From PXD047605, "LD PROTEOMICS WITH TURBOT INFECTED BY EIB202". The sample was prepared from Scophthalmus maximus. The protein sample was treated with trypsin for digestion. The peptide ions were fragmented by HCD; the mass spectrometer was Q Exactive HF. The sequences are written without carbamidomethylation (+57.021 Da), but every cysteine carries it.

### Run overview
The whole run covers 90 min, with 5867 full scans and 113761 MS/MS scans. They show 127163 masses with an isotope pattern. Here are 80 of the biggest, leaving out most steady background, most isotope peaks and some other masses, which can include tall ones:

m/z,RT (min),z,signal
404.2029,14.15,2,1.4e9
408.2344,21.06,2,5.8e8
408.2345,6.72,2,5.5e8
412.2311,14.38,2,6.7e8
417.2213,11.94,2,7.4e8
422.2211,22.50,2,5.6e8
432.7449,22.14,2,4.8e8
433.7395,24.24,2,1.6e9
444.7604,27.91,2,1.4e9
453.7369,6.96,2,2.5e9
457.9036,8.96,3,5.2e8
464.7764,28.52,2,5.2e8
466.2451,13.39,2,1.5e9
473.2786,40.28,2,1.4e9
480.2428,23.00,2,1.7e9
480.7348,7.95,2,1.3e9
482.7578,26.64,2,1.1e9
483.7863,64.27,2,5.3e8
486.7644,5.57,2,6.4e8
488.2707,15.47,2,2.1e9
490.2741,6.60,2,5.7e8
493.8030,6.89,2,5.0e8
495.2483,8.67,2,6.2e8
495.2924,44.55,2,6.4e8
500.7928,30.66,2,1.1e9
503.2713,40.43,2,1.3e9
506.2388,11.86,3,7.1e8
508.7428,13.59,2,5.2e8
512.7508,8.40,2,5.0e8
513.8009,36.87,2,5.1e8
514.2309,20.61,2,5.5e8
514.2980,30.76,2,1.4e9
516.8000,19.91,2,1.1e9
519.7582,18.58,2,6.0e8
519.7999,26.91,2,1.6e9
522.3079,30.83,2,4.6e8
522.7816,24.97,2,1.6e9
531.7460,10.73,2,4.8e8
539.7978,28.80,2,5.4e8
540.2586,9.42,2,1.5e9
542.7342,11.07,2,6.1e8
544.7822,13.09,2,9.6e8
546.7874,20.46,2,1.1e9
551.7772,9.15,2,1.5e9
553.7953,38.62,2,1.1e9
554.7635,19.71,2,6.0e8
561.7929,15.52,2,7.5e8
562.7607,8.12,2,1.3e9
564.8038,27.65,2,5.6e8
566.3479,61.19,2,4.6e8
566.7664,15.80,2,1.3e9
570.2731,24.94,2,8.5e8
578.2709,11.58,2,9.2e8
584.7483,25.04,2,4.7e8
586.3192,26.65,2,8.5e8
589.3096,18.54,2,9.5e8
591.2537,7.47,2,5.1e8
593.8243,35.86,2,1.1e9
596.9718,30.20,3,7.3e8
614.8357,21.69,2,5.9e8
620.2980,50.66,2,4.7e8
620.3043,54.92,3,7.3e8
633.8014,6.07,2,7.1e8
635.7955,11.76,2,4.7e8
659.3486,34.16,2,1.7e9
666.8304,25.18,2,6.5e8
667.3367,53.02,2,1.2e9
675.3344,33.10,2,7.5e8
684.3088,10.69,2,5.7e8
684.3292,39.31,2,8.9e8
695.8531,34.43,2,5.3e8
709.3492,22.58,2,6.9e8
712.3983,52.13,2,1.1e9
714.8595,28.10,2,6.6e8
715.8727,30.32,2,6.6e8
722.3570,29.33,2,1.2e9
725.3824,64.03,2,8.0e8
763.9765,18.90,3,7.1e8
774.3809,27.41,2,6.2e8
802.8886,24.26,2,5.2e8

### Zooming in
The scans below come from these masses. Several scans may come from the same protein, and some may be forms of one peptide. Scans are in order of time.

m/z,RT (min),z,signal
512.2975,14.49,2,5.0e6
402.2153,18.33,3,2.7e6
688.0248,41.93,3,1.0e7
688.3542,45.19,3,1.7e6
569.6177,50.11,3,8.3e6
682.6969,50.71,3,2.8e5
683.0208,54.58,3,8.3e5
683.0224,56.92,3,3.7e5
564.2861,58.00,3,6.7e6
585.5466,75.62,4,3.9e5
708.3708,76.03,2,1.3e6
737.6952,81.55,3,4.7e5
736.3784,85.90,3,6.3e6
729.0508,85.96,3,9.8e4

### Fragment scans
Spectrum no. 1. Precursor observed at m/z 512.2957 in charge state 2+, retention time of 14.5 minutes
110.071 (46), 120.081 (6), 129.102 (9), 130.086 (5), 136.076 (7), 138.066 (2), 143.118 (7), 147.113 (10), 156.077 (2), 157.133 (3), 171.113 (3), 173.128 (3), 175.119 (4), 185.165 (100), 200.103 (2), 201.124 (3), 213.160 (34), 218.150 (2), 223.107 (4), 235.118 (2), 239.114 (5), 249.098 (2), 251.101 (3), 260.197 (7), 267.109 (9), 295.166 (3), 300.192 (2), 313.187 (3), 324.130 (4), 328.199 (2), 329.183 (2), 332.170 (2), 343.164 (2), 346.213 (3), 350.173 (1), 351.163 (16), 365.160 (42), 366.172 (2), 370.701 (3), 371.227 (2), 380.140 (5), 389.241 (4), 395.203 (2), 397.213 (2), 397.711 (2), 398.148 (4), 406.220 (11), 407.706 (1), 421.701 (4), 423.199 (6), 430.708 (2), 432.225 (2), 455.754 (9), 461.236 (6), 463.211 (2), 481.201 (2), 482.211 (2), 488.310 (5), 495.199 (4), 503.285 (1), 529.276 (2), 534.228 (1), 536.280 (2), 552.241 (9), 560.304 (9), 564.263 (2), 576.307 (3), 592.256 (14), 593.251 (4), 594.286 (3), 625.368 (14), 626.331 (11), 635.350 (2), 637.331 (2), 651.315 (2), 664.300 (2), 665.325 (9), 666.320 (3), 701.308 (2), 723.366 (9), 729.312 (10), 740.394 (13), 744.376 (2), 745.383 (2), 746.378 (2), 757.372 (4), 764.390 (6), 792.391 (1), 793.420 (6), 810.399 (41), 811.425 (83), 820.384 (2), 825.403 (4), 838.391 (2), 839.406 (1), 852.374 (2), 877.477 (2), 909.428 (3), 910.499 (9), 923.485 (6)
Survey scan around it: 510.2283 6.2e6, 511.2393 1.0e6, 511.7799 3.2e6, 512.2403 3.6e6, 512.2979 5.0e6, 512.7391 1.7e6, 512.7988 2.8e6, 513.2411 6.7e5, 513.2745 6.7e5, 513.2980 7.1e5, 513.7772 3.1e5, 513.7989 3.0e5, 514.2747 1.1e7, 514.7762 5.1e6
Rank 1: LVAN[Deamidated]HVELK (high, 99%)
Source protein: Dolichyl-diphosphooligosaccharide--protein glycosyltransferase subunit 2 (F2P81_013115, A0A6A4SPZ3)
Matched peaks: {"y1": 147.113, "y2": 260.197, "y3": 389.241, "y4": 488.310, "y5": 625.368, "y5++": 313.187, "y6": 740.394, "y6++": 370.701, "y7": 811.425, "y7++": 406.220, "y8": 910.499, "y8++": 455.754, "b2": 213.160, "b5": 536.280, "b6": 635.350, "b7": 764.390, "b8": 877.477, "y1-H2O": 129.102, "y1-NH3": 130.086, "y3-H2O": 371.227, "y6-NH3": 723.366, "y7-H2O": 793.420, "y7-H2O++": 397.213, "b7-H2O": 746.378, "a2": 185.165, "prec-H2O++": 503.285, "int VA-CO": 143.118, "int VA": 171.113, "int AN[Deamidated]H": 324.130, "int VAN[Deamidated]H": 423.199, "int N[Deamidated]HVE": 481.201, "H immonium": 110.071, "y7-H2O++ isotope": 397.711}

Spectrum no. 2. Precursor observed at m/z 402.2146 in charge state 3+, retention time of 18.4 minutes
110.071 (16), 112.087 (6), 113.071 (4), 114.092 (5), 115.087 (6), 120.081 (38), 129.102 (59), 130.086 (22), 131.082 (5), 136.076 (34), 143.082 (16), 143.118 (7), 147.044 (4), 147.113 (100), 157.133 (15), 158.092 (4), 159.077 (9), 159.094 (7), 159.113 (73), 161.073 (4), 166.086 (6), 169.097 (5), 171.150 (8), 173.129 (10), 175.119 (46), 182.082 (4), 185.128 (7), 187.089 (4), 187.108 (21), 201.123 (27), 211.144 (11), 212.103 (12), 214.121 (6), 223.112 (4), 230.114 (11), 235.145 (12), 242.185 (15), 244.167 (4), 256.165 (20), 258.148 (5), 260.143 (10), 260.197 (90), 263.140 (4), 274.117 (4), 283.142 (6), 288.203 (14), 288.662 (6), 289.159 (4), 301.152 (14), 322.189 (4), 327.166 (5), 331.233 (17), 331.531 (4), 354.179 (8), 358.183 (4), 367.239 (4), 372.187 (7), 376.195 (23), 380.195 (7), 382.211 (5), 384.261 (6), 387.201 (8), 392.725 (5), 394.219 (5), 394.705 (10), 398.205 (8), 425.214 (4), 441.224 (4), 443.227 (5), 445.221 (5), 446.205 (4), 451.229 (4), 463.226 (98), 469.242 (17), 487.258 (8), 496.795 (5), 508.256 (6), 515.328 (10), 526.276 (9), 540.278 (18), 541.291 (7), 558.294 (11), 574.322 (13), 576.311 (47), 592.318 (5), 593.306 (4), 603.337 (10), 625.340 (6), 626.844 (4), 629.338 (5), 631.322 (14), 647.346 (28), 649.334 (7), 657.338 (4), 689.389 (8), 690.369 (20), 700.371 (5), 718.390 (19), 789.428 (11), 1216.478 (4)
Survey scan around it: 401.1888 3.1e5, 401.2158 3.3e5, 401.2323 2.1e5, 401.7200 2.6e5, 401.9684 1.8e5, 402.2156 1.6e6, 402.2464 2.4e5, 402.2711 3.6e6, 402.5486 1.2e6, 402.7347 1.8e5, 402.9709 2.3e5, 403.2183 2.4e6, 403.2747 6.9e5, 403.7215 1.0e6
Rank 1: SVASAAAALSSNR (high, 99%)
Source protein: Dolichyl-diphosphooligosaccharide--protein glycosyltransferase subunit 2 (F2P81_013115, A0A6A4SPZ3)
Matched peaks: {"y1": 175.119, "y2": 289.159, "y3": 376.195, "y4": 463.226, "y5": 576.311, "y5++": 288.662, "y6": 647.346, "y7": 718.390, "y8": 789.428, "b2": 187.108, "b3": 258.148, "b6": 487.258, "b7": 558.294, "b8": 629.338, "y1-NH3": 158.092, "y3-H2O": 358.183, "y4-H2O": 445.221, "y4-NH3": 446.205, "y4-H2O++": 223.112, "y7-H2O": 700.371, "b2-H2O": 169.097, "b4-H2O": 327.166, "b5-H2O": 398.205, "b6-H2O": 469.242, "b7-H2O": 540.278, "a2": 159.113, "int ASA-H2O": 212.103, "int AAA": 214.121, "int ASA": 230.114, "int AAL": 256.165, "int ASAA": 301.152, "R-NH3 immonium": 112.087}

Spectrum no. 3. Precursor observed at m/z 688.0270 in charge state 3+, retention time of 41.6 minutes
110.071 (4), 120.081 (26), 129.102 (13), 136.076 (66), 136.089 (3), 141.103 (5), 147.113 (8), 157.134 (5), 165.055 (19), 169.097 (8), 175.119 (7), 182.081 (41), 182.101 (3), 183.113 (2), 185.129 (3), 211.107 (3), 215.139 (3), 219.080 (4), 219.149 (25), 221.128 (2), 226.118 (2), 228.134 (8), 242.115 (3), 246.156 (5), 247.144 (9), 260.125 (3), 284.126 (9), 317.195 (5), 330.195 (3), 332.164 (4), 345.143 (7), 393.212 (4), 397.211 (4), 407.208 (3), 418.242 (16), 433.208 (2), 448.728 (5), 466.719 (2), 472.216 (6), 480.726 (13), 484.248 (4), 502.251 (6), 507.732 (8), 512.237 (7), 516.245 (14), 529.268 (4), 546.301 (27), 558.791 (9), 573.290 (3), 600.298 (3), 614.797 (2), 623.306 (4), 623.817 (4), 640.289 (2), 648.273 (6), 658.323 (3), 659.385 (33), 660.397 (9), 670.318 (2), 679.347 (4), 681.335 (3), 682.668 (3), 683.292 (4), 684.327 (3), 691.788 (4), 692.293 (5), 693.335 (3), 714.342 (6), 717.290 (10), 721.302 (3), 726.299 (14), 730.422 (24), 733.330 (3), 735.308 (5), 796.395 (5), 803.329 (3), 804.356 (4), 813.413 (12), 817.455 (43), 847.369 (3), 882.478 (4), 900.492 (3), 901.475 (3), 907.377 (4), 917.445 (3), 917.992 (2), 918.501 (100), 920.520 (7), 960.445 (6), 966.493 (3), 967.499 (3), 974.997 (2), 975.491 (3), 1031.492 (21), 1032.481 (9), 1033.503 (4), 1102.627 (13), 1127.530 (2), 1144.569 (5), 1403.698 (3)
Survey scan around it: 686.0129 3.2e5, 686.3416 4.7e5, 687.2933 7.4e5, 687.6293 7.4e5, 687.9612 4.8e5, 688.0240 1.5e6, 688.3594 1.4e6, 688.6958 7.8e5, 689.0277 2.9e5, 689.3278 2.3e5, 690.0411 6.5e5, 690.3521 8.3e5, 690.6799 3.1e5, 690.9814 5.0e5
Rank 1: INKEDNVM[Oxidation]AITSALQTAAR (high, 99%)
Source protein: Dolichyl-diphosphooligosaccharide--protein glycosyltransferase subunit 2 (F2P81_013115, A0A6A4SPZ3)
Matched peaks: {"y1": 175.119, "y2": 246.156, "y3": 317.195, "y4": 418.242, "y5": 546.301, "y6": 659.385, "y6++": 330.195, "y7": 730.422, "y8": 817.455, "y9": 918.501, "y11": 1102.627, "y18++": 974.997, "b2": 228.134, "b5": 600.298, "b6": 714.342, "b7": 813.413, "b7++": 407.208, "b8": 960.445, "b8++": 480.726, "b9": 1031.492, "b9++": 516.245, "b10": 1144.569, "b11++": 623.306, "b13": 1403.698, "y5-NH3": 529.268, "y9-H2O": 900.492, "y9-NH3": 901.475, "y18-NH3++": 966.493, "b2-NH3": 211.107, "b7-NH3": 796.395, "b8-NH3++": 472.216, "b9-NH3++": 507.732, "b10-NH3": 1127.530, "b11-NH3++": 614.797, "b12-NH3++": 658.323, "b13-H2O++": 693.335, "int AI-CO": 157.134, "int AI": 185.129, "int IT": 215.139, "int M[Oxidation]A": 219.080, "int TSA-H2O": 242.115, "int TSA": 260.125, "int M[Oxidation]AI": 332.164, "y18++ isotope": 975.491}

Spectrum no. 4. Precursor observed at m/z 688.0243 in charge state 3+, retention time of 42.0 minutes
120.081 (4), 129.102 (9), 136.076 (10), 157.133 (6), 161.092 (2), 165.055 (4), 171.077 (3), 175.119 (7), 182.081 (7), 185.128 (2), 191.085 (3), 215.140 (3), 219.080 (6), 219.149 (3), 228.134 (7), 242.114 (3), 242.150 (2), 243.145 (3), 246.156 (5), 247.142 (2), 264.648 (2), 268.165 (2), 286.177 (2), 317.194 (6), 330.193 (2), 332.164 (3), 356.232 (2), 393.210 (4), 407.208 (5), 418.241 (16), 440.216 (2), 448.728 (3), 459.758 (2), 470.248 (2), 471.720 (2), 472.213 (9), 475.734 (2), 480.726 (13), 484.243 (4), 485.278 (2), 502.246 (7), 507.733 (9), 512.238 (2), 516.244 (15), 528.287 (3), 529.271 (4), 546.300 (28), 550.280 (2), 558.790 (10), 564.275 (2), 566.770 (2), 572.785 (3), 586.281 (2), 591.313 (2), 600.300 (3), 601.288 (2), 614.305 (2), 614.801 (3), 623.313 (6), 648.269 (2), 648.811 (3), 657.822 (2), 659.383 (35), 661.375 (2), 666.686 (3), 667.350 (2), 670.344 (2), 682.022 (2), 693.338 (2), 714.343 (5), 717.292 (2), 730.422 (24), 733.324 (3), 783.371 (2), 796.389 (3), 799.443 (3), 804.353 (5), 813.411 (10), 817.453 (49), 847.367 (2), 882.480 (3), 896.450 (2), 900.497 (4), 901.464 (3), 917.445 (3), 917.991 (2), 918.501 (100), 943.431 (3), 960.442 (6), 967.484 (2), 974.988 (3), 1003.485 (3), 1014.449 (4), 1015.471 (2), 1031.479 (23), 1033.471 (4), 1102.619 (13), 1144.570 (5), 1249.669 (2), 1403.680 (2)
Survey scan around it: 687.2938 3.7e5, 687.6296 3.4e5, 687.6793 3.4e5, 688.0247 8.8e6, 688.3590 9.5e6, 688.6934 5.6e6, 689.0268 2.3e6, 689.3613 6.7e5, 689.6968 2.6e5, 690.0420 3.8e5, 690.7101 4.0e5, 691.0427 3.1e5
The same precursor as scan 3 and at about the same time. Recurring here: scan 3's y5, y6, y6++, y7, y8, y9, y11 and y18++.
Rank 1: INKEDNVM[Oxidation]AITSALQTAAR (high, 99%)
Source protein: Dolichyl-diphosphooligosaccharide--protein glycosyltransferase subunit 2 (F2P81_013115, A0A6A4SPZ3)
Matched peaks: {"y1": 175.119, "y2": 246.156, "y3": 317.194, "y4": 418.241, "y5": 546.300, "y6": 659.383, "y6++": 330.193, "y7": 730.422, "y8": 817.453, "y9": 918.501, "y9++": 459.758, "y11": 1102.619, "y12": 1249.669, "y18++": 974.988, "b2": 228.134, "b3": 356.232, "b4": 485.278, "b5": 600.300, "b6": 714.343, "b7": 813.411, "b7++": 407.208, "b8": 960.442, "b8++": 480.726, "b9": 1031.479, "b9++": 516.244, "b10": 1144.570, "b10++": 572.785, "b11++": 623.313, "b13": 1403.680, "y5-H2O": 528.287, "y5-NH3": 529.271, "y5-H2O++": 264.648, "y8-H2O": 799.443, "y9-H2O": 900.497, "y9-NH3": 901.464, "b7-NH3": 796.389, "b8-CH4SO": 896.450, "b8-NH3": 943.431, "b8-H2O++": 471.720, "b8-NH3++": 472.213, "b9-CH4SO": 967.484, "b9-NH3": 1014.449, "b9-NH3++": 507.733, "b10-NH3++": 564.275, "b11-H2O++": 614.305, "b11-NH3++": 614.801, "b12-H2O++": 657.822, "b13-H2O++": 693.338, "a9": 1003.485, "prec-H2O+++": 682.022, "int AI-CO": 157.133, "int AI": 185.128, "int M[Oxidation]A-CO": 191.085, "int IT": 215.140, "int M[Oxidation]A": 219.080, "int LQ": 242.150, "int NK": 243.145, "int AIT-H2O": 268.165, "int AIT": 286.177, "int M[Oxidation]AI": 332.164}

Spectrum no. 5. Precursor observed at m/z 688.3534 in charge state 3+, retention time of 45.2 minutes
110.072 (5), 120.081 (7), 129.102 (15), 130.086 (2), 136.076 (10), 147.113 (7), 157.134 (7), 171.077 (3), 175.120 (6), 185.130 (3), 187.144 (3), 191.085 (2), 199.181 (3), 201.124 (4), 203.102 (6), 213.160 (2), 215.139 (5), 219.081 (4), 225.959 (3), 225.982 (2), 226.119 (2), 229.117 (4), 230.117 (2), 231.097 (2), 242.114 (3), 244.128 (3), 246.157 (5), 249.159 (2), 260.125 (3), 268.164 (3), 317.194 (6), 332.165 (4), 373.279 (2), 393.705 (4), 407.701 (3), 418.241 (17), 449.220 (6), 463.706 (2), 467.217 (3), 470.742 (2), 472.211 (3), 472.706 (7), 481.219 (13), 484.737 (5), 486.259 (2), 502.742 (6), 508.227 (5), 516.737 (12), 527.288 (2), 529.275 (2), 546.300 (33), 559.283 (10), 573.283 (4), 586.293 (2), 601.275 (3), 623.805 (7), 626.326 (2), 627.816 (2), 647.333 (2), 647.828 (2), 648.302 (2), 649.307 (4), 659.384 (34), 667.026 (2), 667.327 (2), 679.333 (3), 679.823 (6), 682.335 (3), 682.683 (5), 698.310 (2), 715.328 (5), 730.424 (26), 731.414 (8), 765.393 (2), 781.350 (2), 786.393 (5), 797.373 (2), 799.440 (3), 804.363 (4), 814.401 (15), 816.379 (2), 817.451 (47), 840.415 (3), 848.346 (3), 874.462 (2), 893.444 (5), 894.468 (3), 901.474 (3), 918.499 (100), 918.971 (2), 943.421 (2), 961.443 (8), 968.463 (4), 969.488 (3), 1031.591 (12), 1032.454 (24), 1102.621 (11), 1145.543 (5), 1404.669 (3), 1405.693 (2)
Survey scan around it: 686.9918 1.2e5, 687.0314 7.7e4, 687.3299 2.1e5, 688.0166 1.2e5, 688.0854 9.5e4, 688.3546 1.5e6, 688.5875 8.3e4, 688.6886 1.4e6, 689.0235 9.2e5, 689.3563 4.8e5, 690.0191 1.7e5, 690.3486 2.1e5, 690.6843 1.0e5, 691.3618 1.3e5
Relative to scan 3, this peptide measures about 0.98 Da heavier. Shared peaks include scan 3's y3, y4, y5, y6, y7, y8, y9 and y11. Moved by the same mass, divided by the ion's charge: that scan's b2 to 229.117, b5 to 601.275, b6 to 715.328, b7 to 814.401, b7++ to 407.701.
Rank 1: IN[Deamidated]KEDNVM[Oxidation]AITSALQTAAR (high, 98%)
Source protein: Dolichyl-diphosphooligosaccharide--protein glycosyltransferase subunit 2 (F2P81_013115, A0A6A4SPZ3)
Matched peaks: {"y1": 175.120, "y2": 246.157, "y3": 317.194, "y4": 418.241, "y5": 546.300, "y6": 659.384, "y7": 730.424, "y8": 817.451, "y9": 918.499, "y10": 1031.591, "y11": 1102.621, "b2": 229.117, "b4": 486.259, "b5": 601.275, "b6": 715.328, "b7": 814.401, "b7++": 407.701, "b8": 961.443, "b8++": 481.219, "b9": 1032.454, "b9++": 516.737, "b10": 1145.543, "b10++": 573.283, "b11++": 623.805, "b12++": 667.327, "b13": 1404.669, "y5-NH3": 529.275, "y8-H2O": 799.440, "y9-NH3": 901.474, "b6-NH3": 698.310, "b7-NH3": 797.373, "b8-H2O": 943.421, "b8-H2O++": 472.211, "b8-NH3++": 472.706, "b9-CH4SO": 968.463, "b9-NH3++": 508.227, "a2": 201.124, "prec-CH4SO+++": 667.026, "prec-NH3+++": 682.683, "int AI-CO": 157.134, "int AI": 185.130, "int IT-CO": 187.144, "int M[Oxidation]A-CO": 191.085, "int IT": 215.139, "int M[Oxidation]A": 219.081, "int TSA-H2O": 242.114, "int N[Deamidated]K": 244.128, "int TSA": 260.125, "int M[Oxidation]AI": 332.165}

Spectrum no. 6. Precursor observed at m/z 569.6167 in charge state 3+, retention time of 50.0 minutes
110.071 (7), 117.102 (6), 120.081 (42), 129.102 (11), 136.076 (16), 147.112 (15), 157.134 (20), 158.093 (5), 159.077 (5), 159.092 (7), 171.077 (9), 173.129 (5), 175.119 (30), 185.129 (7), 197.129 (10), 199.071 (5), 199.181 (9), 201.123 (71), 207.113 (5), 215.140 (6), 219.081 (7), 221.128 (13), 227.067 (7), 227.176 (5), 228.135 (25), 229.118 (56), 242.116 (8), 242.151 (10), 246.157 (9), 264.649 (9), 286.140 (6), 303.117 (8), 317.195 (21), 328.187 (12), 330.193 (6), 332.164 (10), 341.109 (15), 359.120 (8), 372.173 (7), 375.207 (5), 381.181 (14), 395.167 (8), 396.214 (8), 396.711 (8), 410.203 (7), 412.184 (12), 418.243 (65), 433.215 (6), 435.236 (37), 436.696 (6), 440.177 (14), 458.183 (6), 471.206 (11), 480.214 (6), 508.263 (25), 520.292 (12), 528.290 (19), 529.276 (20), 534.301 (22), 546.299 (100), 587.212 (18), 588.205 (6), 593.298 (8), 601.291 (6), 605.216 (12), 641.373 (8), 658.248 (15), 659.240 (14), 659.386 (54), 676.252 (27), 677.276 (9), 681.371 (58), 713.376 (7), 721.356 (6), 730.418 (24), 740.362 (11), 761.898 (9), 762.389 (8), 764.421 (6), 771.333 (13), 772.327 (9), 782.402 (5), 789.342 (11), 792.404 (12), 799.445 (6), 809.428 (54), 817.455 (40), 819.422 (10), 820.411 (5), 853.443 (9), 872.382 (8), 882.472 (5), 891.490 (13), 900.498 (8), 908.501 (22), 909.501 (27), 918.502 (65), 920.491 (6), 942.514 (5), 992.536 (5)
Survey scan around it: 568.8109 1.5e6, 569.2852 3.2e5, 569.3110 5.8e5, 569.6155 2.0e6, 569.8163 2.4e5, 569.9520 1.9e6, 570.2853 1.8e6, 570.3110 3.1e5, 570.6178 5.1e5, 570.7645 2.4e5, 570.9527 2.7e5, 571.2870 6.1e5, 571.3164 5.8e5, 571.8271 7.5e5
Compared with scan 4, the neutral mass is about 355.22 Da lighter. The peaks in common include scan 4's y3, y4, y5, y6, y6++, y7, y8 and y9. Shifted by that mass: that scan's b6 to 359.120 (b3 here), b7 to 458.183 (b4 here), b8 to 605.216 (b5 here), b9 to 676.252 (b6 here), b10 to 789.342 (b7 here).
Rank 1: EDNVM[Oxidation]AITSALQTAAR (high, 99%)
Source protein: Dolichyl-diphosphooligosaccharide--protein glycosyltransferase subunit 2 (F2P81_013115, A0A6A4SPZ3)
Matched peaks: {"y1": 175.119, "y2": 246.157, "y3": 317.195, "y4": 418.243, "y5": 546.299, "y6": 659.386, "y6++": 330.193, "y7": 730.418, "y8": 817.455, "y9": 918.502, "b3": 359.120, "b4": 458.183, "b5": 605.216, "b6": 676.252, "b7": 789.342, "y1-NH3": 158.093, "y5-H2O": 528.290, "y5-NH3": 529.276, "y5-H2O++": 264.649, "y6-H2O": 641.373, "y8-H2O": 799.445, "y9-H2O": 900.498, "b2-H2O": 227.067, "b3-H2O": 341.109, "b4-H2O": 440.177, "b5-H2O": 587.212, "b5-NH3": 588.205, "b6-H2O": 658.248, "b6-NH3": 659.240, "b7-H2O": 771.333, "b7-NH3": 772.327, "b8-H2O": 872.382, "int AI-CO": 157.134, "int SA": 159.077, "int AI": 185.129, "int IT-H2O": 197.129, "int IT": 215.140, "int M[Oxidation]A": 219.081, "int LQ": 242.151, "int M[Oxidation]AI": 332.164, "int M[Oxidation]AIT": 433.215}
Another precursor seems to contribute: DIVQFVPYR [z=2] - b2 229.118, b3 328.187, y3 435.236, y4 534.301, y5 681.371, y6 809.428, y7 908.501

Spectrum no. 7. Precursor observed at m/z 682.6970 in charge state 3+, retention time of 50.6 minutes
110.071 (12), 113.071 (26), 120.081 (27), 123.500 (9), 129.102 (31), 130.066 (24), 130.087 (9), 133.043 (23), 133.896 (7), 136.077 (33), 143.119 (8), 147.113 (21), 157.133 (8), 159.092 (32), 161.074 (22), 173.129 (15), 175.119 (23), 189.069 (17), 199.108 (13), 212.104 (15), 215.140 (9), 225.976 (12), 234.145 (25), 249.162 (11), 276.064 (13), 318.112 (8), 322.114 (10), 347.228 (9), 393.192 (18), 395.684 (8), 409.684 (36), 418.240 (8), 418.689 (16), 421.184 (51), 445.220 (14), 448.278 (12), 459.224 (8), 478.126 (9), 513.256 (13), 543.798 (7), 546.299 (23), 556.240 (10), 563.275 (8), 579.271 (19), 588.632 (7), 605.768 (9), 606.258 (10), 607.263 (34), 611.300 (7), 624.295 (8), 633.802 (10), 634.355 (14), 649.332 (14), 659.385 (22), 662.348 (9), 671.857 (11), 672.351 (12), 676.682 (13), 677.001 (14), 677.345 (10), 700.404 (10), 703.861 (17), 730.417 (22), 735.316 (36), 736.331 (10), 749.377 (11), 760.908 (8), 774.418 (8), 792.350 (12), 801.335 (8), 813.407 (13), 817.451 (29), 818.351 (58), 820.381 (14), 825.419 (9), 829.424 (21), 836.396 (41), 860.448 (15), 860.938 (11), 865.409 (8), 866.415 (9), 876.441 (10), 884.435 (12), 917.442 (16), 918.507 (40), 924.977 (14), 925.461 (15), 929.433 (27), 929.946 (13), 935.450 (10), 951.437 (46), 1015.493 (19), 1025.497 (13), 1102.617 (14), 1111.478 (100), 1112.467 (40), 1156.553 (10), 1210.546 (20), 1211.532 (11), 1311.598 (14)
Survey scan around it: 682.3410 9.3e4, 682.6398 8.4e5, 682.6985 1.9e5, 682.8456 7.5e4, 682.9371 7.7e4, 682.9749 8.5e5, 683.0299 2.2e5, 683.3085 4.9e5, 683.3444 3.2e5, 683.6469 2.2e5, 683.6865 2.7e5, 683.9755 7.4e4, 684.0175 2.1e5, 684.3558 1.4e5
Compared with scan 4, this peptide measures about 15.98 Da lighter. The peaks in common include that scan's y1, y4, y5, y6, y7, y8, y9 and y11. Moved by the same mass: scan 4's b9 to 1015.493.
Rank 1: INKEDNVMAITSALQTAAR (fairly high, 90%)
Source protein: Dolichyl-diphosphooligosaccharide--protein glycosyltransferase subunit 2 (F2P81_013115, A0A6A4SPZ3)
Matched peaks: {"y1": 175.119, "y4": 418.240, "y5": 546.299, "y6": 659.385, "y7": 730.417, "y8": 817.451, "y9": 918.507, "y11": 1102.617, "b7": 813.407, "b9": 1015.493, "prec-H2O+++": 676.682}

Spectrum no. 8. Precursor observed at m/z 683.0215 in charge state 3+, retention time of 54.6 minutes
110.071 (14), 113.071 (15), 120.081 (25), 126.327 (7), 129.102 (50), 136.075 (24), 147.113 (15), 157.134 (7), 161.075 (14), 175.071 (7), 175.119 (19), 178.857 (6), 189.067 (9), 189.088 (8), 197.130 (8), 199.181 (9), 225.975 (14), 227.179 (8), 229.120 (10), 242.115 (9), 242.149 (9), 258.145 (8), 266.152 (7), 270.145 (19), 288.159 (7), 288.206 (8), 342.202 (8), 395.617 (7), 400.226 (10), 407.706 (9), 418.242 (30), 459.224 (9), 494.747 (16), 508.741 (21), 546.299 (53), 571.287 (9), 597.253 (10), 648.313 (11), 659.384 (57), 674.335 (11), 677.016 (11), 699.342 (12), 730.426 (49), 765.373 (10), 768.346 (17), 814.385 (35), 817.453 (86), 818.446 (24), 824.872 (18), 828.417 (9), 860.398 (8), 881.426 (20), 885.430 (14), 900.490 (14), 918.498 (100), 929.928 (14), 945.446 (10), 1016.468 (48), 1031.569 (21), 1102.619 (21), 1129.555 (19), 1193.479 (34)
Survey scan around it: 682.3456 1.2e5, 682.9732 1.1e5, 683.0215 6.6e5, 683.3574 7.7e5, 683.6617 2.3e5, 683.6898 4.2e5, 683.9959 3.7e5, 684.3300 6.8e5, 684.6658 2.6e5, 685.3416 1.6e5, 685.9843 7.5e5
Against scan 7, the neutral mass is about 0.97 Da heavier. Shared peaks include that scan's y1, y4, y5, y6, y7, y8, y9 and y11. Shifted by that mass: that scan's b7 to 814.385, b9 to 1016.468.
Rank 1: IN[Deamidated]KEDNVMAITSALQTAAR (fairly high, 90%) or INKEDN[Deamidated]VMAITSALQTAAR (very low, 5%)
Positional isomers that this scan does not fully resolve.
Source protein: Dolichyl-diphosphooligosaccharide--protein glycosyltransferase subunit 2 (F2P81_013115, A0A6A4SPZ3)
Matched peaks for the first candidate: {"y1": 175.119, "y4": 418.242, "y5": 546.299, "y6": 659.384, "y7": 730.426, "y8": 817.453, "y9": 918.498, "y10": 1031.569, "y11": 1102.619, "b2": 229.120, "b7": 814.385, "b7++": 407.706, "b8": 945.446, "b9": 1016.468, "b9++": 508.741, "b10": 1129.555, "y4-H2O": 400.226, "y9-H2O": 900.490, "prec-H2O+++": 677.016, "int TS": 189.088, "int LQ": 242.149, "int KE": 258.145}

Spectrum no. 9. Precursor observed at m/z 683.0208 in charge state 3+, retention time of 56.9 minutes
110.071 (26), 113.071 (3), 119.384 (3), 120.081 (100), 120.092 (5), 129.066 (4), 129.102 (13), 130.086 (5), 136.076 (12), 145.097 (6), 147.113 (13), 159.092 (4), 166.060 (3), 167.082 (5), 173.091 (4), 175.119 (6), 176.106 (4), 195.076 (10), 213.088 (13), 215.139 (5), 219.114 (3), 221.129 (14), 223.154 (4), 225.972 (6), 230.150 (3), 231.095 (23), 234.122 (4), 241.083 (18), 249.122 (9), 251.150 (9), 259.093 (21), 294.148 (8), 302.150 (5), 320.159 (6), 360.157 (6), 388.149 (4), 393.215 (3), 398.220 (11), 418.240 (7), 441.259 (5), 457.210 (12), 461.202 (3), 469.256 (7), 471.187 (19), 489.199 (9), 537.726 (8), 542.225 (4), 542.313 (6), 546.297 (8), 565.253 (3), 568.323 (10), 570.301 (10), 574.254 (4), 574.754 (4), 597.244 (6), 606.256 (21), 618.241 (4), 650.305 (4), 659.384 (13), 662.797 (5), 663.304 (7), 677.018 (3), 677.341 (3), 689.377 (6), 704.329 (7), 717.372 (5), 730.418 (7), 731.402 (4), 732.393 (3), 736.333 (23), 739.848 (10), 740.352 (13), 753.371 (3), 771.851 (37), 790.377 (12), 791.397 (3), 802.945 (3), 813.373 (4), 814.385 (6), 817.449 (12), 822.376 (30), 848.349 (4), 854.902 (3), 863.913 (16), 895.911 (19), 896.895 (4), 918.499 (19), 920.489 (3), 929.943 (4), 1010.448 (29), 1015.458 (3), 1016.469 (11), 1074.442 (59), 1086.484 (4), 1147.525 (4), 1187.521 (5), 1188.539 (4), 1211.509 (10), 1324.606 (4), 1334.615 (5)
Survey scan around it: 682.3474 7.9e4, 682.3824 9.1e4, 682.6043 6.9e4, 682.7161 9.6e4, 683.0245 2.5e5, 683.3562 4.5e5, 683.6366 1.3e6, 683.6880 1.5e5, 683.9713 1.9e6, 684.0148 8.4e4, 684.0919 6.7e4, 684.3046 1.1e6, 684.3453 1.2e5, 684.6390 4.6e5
Rank 1: INKEDN[Deamidated]VMAITSALQTAAR (low, 45%) or IN[Deamidated]KEDNVMAITSALQTAAR (low, 40%) or another sequence or form (very low, 15%)
Positional isomers that this scan does not fully resolve.
Source protein: Dolichyl-diphosphooligosaccharide--protein glycosyltransferase subunit 2 (F2P81_013115, A0A6A4SPZ3)
Matched peaks for the first candidate: {"y1": 175.119, "y4": 418.240, "y5": 546.297, "y6": 659.384, "y7": 730.418, "y8": 817.449, "y9": 918.499, "b7": 814.385, "b9": 1016.469, "prec-H2O+++": 677.018, "prec-NH3+++": 677.341}

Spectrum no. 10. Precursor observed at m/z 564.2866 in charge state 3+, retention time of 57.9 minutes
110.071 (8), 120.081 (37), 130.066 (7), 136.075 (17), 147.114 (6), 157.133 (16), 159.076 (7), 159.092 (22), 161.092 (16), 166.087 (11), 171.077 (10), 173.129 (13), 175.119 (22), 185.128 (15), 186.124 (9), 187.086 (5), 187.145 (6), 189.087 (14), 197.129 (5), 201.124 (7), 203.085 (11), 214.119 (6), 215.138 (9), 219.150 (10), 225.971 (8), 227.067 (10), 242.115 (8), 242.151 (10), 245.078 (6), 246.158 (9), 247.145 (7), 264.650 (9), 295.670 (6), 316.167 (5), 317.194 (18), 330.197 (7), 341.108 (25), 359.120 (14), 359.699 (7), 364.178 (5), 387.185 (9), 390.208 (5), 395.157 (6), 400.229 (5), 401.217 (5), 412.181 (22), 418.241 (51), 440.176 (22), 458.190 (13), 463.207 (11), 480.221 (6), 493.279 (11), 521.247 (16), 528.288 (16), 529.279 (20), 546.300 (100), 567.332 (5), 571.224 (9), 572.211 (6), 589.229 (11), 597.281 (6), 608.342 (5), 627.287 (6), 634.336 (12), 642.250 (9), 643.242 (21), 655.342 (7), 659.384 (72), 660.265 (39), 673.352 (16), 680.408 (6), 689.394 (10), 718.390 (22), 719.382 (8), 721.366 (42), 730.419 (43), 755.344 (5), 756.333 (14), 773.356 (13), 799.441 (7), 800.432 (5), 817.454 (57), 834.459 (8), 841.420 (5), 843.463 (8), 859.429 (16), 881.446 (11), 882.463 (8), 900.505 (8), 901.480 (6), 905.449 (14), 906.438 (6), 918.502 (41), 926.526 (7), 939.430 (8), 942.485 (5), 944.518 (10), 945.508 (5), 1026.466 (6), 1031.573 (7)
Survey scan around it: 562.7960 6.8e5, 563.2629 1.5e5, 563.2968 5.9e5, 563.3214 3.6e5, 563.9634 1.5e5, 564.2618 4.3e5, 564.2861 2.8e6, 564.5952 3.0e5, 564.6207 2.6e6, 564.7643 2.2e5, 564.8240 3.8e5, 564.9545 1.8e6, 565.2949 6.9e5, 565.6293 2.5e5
Relative to scan 6, this peptide measures about 15.99 Da lighter. The peaks in common include scan 6's y3, y4, y5, y6, y6++, y7, y8 and y9. Moved by the same mass: that scan's b5 to 589.229, b6 to 660.265, b7 to 773.356.
Rank 1: EDNVMAITSALQTAAR (high, 99%)
Source protein: Dolichyl-diphosphooligosaccharide--protein glycosyltransferase subunit 2 (F2P81_013115, A0A6A4SPZ3)
Matched peaks: {"y1": 175.119, "y2": 246.158, "y3": 317.194, "y4": 418.241, "y5": 546.300, "y6": 659.384, "y6++": 330.197, "y7": 730.419, "y8": 817.454, "y9": 918.502, "y10": 1031.573, "b2": 245.078, "b3": 359.120, "b4": 458.190, "b5": 589.229, "b6": 660.265, "b7": 773.356, "y4-H2O": 400.229, "y4-NH3": 401.217, "y5-H2O": 528.288, "y5-NH3": 529.279, "y5-H2O++": 264.650, "y8-H2O": 799.441, "y8-NH3": 800.432, "y9-H2O": 900.505, "y9-NH3": 901.480, "b2-H2O": 227.067, "b3-H2O": 341.108, "b4-H2O": 440.176, "b5-H2O": 571.224, "b5-NH3": 572.211, "b6-H2O": 642.250, "b6-NH3": 643.242, "b7-H2O": 755.344, "b7-NH3": 756.333, "int AI-CO": 157.133, "int SA": 159.076, "int TS-CO": 161.092, "int TS-H2O": 171.077, "int AI": 185.128, "int NV-CO": 186.124, "int IT-CO": 187.145, "int TS": 189.087, "int IT-H2O": 197.129, "int MA": 203.085, "int NV": 214.119, "int IT": 215.138, "int LQ": 242.151, "int MAI": 316.167}

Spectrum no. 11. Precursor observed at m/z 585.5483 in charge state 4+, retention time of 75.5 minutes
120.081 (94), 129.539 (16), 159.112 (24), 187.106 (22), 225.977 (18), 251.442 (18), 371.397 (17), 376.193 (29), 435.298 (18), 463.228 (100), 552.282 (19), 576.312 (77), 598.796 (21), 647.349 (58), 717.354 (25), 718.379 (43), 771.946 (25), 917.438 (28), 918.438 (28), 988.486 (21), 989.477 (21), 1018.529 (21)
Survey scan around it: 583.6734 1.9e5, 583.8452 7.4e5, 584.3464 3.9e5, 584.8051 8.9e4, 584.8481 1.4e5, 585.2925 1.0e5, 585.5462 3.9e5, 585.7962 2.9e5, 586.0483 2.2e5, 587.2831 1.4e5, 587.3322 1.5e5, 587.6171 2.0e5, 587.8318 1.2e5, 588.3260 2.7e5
Against scan 2, this peptide measures about 1134.54 Da heavier. Recurring here: that scan's y3, y4, y5, y6 and y7.
Rank 1: KSWDSLAEAFSVASAAAALSSNR (fairly high, 90%)
Source protein: Dolichyl-diphosphooligosaccharide--protein glycosyltransferase subunit 2 (F2P81_013115, A0A6A4SPZ3)
Matched peaks: {"y3": 376.193, "y4": 463.228, "y5": 576.312, "y6": 647.349, "y7": 718.379, "y11": 1018.529, "b6": 717.354, "b8": 917.438, "b9": 988.486, "int SV-CO": 159.112, "int SV": 187.106, "F immonium": 120.081, "b8 isotope": 918.438}

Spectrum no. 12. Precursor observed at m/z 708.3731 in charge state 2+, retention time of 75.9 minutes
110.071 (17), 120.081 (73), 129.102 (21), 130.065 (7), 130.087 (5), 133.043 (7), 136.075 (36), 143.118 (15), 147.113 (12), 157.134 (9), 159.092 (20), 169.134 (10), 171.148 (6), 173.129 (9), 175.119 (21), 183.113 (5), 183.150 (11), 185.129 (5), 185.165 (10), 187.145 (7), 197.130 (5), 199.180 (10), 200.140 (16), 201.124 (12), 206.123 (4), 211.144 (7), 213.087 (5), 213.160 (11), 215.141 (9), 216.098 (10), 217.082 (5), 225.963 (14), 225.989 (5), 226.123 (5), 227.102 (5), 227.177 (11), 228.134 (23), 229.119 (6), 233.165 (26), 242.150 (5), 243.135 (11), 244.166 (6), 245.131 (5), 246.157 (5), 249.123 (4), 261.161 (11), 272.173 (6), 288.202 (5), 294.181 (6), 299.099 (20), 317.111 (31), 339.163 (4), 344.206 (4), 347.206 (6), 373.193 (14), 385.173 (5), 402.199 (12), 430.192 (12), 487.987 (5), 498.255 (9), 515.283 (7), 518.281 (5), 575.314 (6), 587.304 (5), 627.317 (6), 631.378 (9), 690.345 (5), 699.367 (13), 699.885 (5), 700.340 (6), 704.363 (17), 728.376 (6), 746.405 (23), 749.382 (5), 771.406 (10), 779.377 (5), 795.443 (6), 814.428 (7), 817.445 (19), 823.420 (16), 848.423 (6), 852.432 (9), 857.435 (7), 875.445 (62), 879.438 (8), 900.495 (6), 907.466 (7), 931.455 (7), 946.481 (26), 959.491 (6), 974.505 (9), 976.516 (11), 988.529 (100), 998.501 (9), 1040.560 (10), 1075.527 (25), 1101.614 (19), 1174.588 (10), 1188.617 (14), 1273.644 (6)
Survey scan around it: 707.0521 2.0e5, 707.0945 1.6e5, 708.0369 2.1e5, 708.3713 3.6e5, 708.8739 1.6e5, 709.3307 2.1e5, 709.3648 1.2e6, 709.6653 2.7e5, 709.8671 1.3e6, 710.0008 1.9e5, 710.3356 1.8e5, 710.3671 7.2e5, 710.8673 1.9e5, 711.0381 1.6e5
Rank 1: GGILEEIEDLTAR (high, 99%)
Source protein: Dolichyl-diphosphooligosaccharide--protein glycosyltransferase subunit 2 (F2P81_013115, A0A6A4SPZ3)
Matched peaks: {"y1": 175.119, "y2": 246.157, "y3": 347.206, "y5": 575.314, "y6": 704.363, "y7": 817.445, "y8": 946.481, "y9": 1075.527, "y10": 1188.617, "b3": 228.134, "b8-H2O": 823.420, "a3": 200.140, "prec-H2O++": 699.367}

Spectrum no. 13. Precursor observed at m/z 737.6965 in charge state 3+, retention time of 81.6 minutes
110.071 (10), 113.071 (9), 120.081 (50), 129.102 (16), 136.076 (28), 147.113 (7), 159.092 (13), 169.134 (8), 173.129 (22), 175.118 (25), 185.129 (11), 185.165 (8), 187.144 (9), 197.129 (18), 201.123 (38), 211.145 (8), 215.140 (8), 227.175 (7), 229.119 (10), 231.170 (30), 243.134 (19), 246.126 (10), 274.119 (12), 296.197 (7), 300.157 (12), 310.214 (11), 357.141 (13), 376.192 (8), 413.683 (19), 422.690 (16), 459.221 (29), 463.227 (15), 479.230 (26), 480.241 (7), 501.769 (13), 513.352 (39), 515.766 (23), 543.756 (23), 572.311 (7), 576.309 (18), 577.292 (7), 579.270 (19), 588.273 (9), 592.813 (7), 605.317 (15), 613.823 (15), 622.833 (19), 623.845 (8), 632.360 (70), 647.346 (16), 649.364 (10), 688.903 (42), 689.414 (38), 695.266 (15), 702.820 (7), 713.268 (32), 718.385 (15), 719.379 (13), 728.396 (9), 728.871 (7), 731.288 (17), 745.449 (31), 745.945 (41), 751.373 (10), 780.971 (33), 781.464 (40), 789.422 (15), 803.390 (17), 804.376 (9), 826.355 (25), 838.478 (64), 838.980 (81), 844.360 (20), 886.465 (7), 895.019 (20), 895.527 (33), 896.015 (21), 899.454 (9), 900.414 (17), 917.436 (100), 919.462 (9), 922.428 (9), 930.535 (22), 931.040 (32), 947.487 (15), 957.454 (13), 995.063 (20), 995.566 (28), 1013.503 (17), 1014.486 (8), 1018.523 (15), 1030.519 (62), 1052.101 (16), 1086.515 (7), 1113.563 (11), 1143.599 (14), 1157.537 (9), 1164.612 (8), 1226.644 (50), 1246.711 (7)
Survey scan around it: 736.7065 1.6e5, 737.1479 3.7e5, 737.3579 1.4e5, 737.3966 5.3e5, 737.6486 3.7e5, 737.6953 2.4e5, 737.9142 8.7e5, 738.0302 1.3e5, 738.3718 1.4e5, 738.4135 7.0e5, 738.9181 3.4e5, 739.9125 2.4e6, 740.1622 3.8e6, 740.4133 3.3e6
Compared with scan 11, this peptide measures about 128.10 Da lighter. The peaks in common include scan 11's y3, y4, y5, y6, y7 and y11.
Rank 1: SWDSLAEAFSVASAAAALSSNR (fairly high, 90%)
Source protein: Dolichyl-diphosphooligosaccharide--protein glycosyltransferase subunit 2 (F2P81_013115, A0A6A4SPZ3)
Matched peaks: {"y1": 175.118, "y3": 376.192, "y4": 463.227, "y5": 576.309, "y6": 647.346, "y7": 718.385, "y8": 789.422, "y10": 947.487, "y11": 1018.523, "b2": 274.119, "y17-NH3++": 803.390, "a2": 246.126, "F immonium": 120.081, "W immonium": 159.092}

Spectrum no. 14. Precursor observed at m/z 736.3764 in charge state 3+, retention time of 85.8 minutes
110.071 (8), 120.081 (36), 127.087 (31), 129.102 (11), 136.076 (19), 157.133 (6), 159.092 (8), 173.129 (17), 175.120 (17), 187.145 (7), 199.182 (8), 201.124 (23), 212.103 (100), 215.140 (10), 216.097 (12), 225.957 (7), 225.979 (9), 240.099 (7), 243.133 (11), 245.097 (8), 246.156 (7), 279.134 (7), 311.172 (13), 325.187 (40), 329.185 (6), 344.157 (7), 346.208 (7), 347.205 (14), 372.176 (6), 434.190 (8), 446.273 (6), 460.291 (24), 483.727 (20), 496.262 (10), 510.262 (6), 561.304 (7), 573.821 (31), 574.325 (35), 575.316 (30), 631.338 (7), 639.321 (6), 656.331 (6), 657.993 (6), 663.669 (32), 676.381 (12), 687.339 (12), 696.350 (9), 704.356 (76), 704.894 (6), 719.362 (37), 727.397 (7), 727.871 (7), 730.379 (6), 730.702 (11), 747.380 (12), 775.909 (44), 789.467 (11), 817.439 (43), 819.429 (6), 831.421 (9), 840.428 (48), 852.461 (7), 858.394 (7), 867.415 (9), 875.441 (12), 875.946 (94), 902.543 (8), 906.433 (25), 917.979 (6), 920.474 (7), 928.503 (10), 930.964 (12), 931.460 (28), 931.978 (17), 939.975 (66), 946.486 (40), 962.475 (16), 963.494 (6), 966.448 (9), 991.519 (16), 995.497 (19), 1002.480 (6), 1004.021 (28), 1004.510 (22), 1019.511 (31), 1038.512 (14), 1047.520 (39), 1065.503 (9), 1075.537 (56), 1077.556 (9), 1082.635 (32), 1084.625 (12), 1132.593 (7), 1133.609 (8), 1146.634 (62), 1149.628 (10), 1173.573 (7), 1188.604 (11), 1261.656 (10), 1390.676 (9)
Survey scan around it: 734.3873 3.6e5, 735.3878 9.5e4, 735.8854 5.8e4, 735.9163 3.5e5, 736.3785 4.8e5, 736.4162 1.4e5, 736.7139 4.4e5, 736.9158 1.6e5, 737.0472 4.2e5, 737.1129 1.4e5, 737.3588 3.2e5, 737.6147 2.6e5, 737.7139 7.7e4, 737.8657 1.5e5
Rank 1: no confident match

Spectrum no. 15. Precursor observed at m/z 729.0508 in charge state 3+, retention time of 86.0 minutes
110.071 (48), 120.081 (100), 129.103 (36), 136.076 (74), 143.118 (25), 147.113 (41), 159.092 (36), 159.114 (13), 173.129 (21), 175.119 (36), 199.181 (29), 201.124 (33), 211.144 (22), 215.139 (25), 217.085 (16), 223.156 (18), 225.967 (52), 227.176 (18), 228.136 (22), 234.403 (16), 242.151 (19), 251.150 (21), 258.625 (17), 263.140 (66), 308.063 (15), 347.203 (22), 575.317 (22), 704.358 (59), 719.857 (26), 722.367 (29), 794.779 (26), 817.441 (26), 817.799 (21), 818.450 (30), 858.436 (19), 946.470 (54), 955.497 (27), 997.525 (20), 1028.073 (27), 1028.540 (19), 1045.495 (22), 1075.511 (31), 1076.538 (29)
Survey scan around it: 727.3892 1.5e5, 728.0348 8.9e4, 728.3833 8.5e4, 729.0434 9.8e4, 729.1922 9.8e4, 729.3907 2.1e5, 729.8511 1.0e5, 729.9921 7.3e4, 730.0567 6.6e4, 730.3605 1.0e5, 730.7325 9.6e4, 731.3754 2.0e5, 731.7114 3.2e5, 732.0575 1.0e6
Relative to scan 12, the neutral mass is about 769.40 Da heavier. The peaks in common include scan 12's y1, y3, y5, y6, y7, y8 and y9. Shifted by that mass: that scan's b3 to 997.525 (b10 here).
Rank 1: LSQQAELGGILEEIEDLTAR (fairly high, 90%)
Source protein: Dolichyl-diphosphooligosaccharide--protein glycosyltransferase subunit 2 (F2P81_013115, A0A6A4SPZ3)
Matched peaks: {"y1": 175.119, "y3": 347.203, "y5": 575.317, "y6": 704.358, "y7": 817.441, "y8": 946.470, "y9": 1075.511, "b2": 201.124, "b10": 997.525, "a2": 173.129, "int LGG": 228.136}

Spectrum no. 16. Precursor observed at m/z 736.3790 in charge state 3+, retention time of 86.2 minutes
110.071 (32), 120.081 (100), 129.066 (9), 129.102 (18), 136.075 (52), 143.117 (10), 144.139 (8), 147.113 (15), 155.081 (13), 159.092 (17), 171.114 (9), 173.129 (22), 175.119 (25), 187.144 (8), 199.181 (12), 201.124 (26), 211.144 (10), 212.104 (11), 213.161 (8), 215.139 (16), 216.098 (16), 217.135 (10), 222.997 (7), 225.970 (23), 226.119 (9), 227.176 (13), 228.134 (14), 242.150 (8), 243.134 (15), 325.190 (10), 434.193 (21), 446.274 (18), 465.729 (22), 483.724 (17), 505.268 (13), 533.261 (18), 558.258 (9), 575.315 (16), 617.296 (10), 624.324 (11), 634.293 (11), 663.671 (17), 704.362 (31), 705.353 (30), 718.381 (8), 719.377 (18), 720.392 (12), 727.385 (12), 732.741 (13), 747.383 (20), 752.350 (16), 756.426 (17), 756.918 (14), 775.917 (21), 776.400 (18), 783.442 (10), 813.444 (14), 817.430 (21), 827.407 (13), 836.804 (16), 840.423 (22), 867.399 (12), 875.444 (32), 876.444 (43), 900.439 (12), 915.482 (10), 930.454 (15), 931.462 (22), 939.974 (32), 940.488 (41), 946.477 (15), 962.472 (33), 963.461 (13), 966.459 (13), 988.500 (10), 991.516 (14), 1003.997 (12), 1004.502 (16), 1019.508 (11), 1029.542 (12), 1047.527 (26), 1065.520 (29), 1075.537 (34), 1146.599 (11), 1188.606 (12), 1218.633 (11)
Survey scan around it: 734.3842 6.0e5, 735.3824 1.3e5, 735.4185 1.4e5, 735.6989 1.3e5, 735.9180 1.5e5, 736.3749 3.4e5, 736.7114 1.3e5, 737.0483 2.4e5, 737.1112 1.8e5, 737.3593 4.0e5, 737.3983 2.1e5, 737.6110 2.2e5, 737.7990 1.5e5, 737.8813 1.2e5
Rank 1: no confident match

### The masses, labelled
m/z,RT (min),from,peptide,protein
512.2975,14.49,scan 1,LVAN[Deamidated]HVELK,Dolichyl-diphosphooligosaccharide--protein glycosyltransferase subunit 2 (A0A6A4SPZ3)
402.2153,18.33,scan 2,SVASAAAALSSNR,Dolichyl-diphosphooligosaccharide--protein glycosyltransferase subunit 2 (A0A6A4SPZ3)
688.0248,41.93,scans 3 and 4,INKEDNVM[Oxidation]AITSALQTAAR,Dolichyl-diphosphooligosaccharide--protein glycosyltransferase subunit 2 (A0A6A4SPZ3)
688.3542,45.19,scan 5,IN[Deamidated]KEDNVM[Oxidation]AITSALQTAAR,Dolichyl-diphosphooligosaccharide--protein glycosyltransferase subunit 2 (A0A6A4SPZ3)
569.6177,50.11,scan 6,EDNVM[Oxidation]AITSALQTAAR,Dolichyl-diphosphooligosaccharide--protein glycosyltransferase subunit 2 (A0A6A4SPZ3)
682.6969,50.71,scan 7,INKEDNVMAITSALQTAAR,Dolichyl-diphosphooligosaccharide--protein glycosyltransferase subunit 2 (A0A6A4SPZ3)
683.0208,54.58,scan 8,IN[Deamidated]KEDNVMAITSALQTAAR (site uncertain),Dolichyl-diphosphooligosaccharide--protein glycosyltransferase subunit 2 (A0A6A4SPZ3)
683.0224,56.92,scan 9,INKEDN[Deamidated]VMAITSALQTAAR (site uncertain),Dolichyl-diphosphooligosaccharide--protein glycosyltransferase subunit 2 (A0A6A4SPZ3)
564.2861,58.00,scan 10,EDNVMAITSALQTAAR,Dolichyl-diphosphooligosaccharide--protein glycosyltransferase subunit 2 (A0A6A4SPZ3)
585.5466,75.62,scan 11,KSWDSLAEAFSVASAAAALSSNR,Dolichyl-diphosphooligosaccharide--protein glycosyltransferase subunit 2 (A0A6A4SPZ3)
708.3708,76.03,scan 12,GGILEEIEDLTAR,Dolichyl-diphosphooligosaccharide--protein glycosyltransferase subunit 2 (A0A6A4SPZ3)
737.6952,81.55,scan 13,SWDSLAEAFSVASAAAALSSNR,Dolichyl-diphosphooligosaccharide--protein glycosyltransferase subunit 2 (A0A6A4SPZ3)
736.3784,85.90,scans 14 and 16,unassigned,-
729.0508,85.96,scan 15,LSQQAELGGILEEIEDLTAR,Dolichyl-diphosphooligosaccharide--protein glycosyltransferase subunit 2 (A0A6A4SPZ3)

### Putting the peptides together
- Scans 1, 2, 3, 4, 5, 6, 7, 8, 9, 10, 11, 12, 13 and 15: 8 peptides of Dolichyl-diphosphooligosaccharide--protein glycosyltransferase subunit 2 (F2P81_013115, A0A6A4SPZ3). These scans cover residues 1323-1361, 1415-1437 and 1529-1537 of its 1803 residues.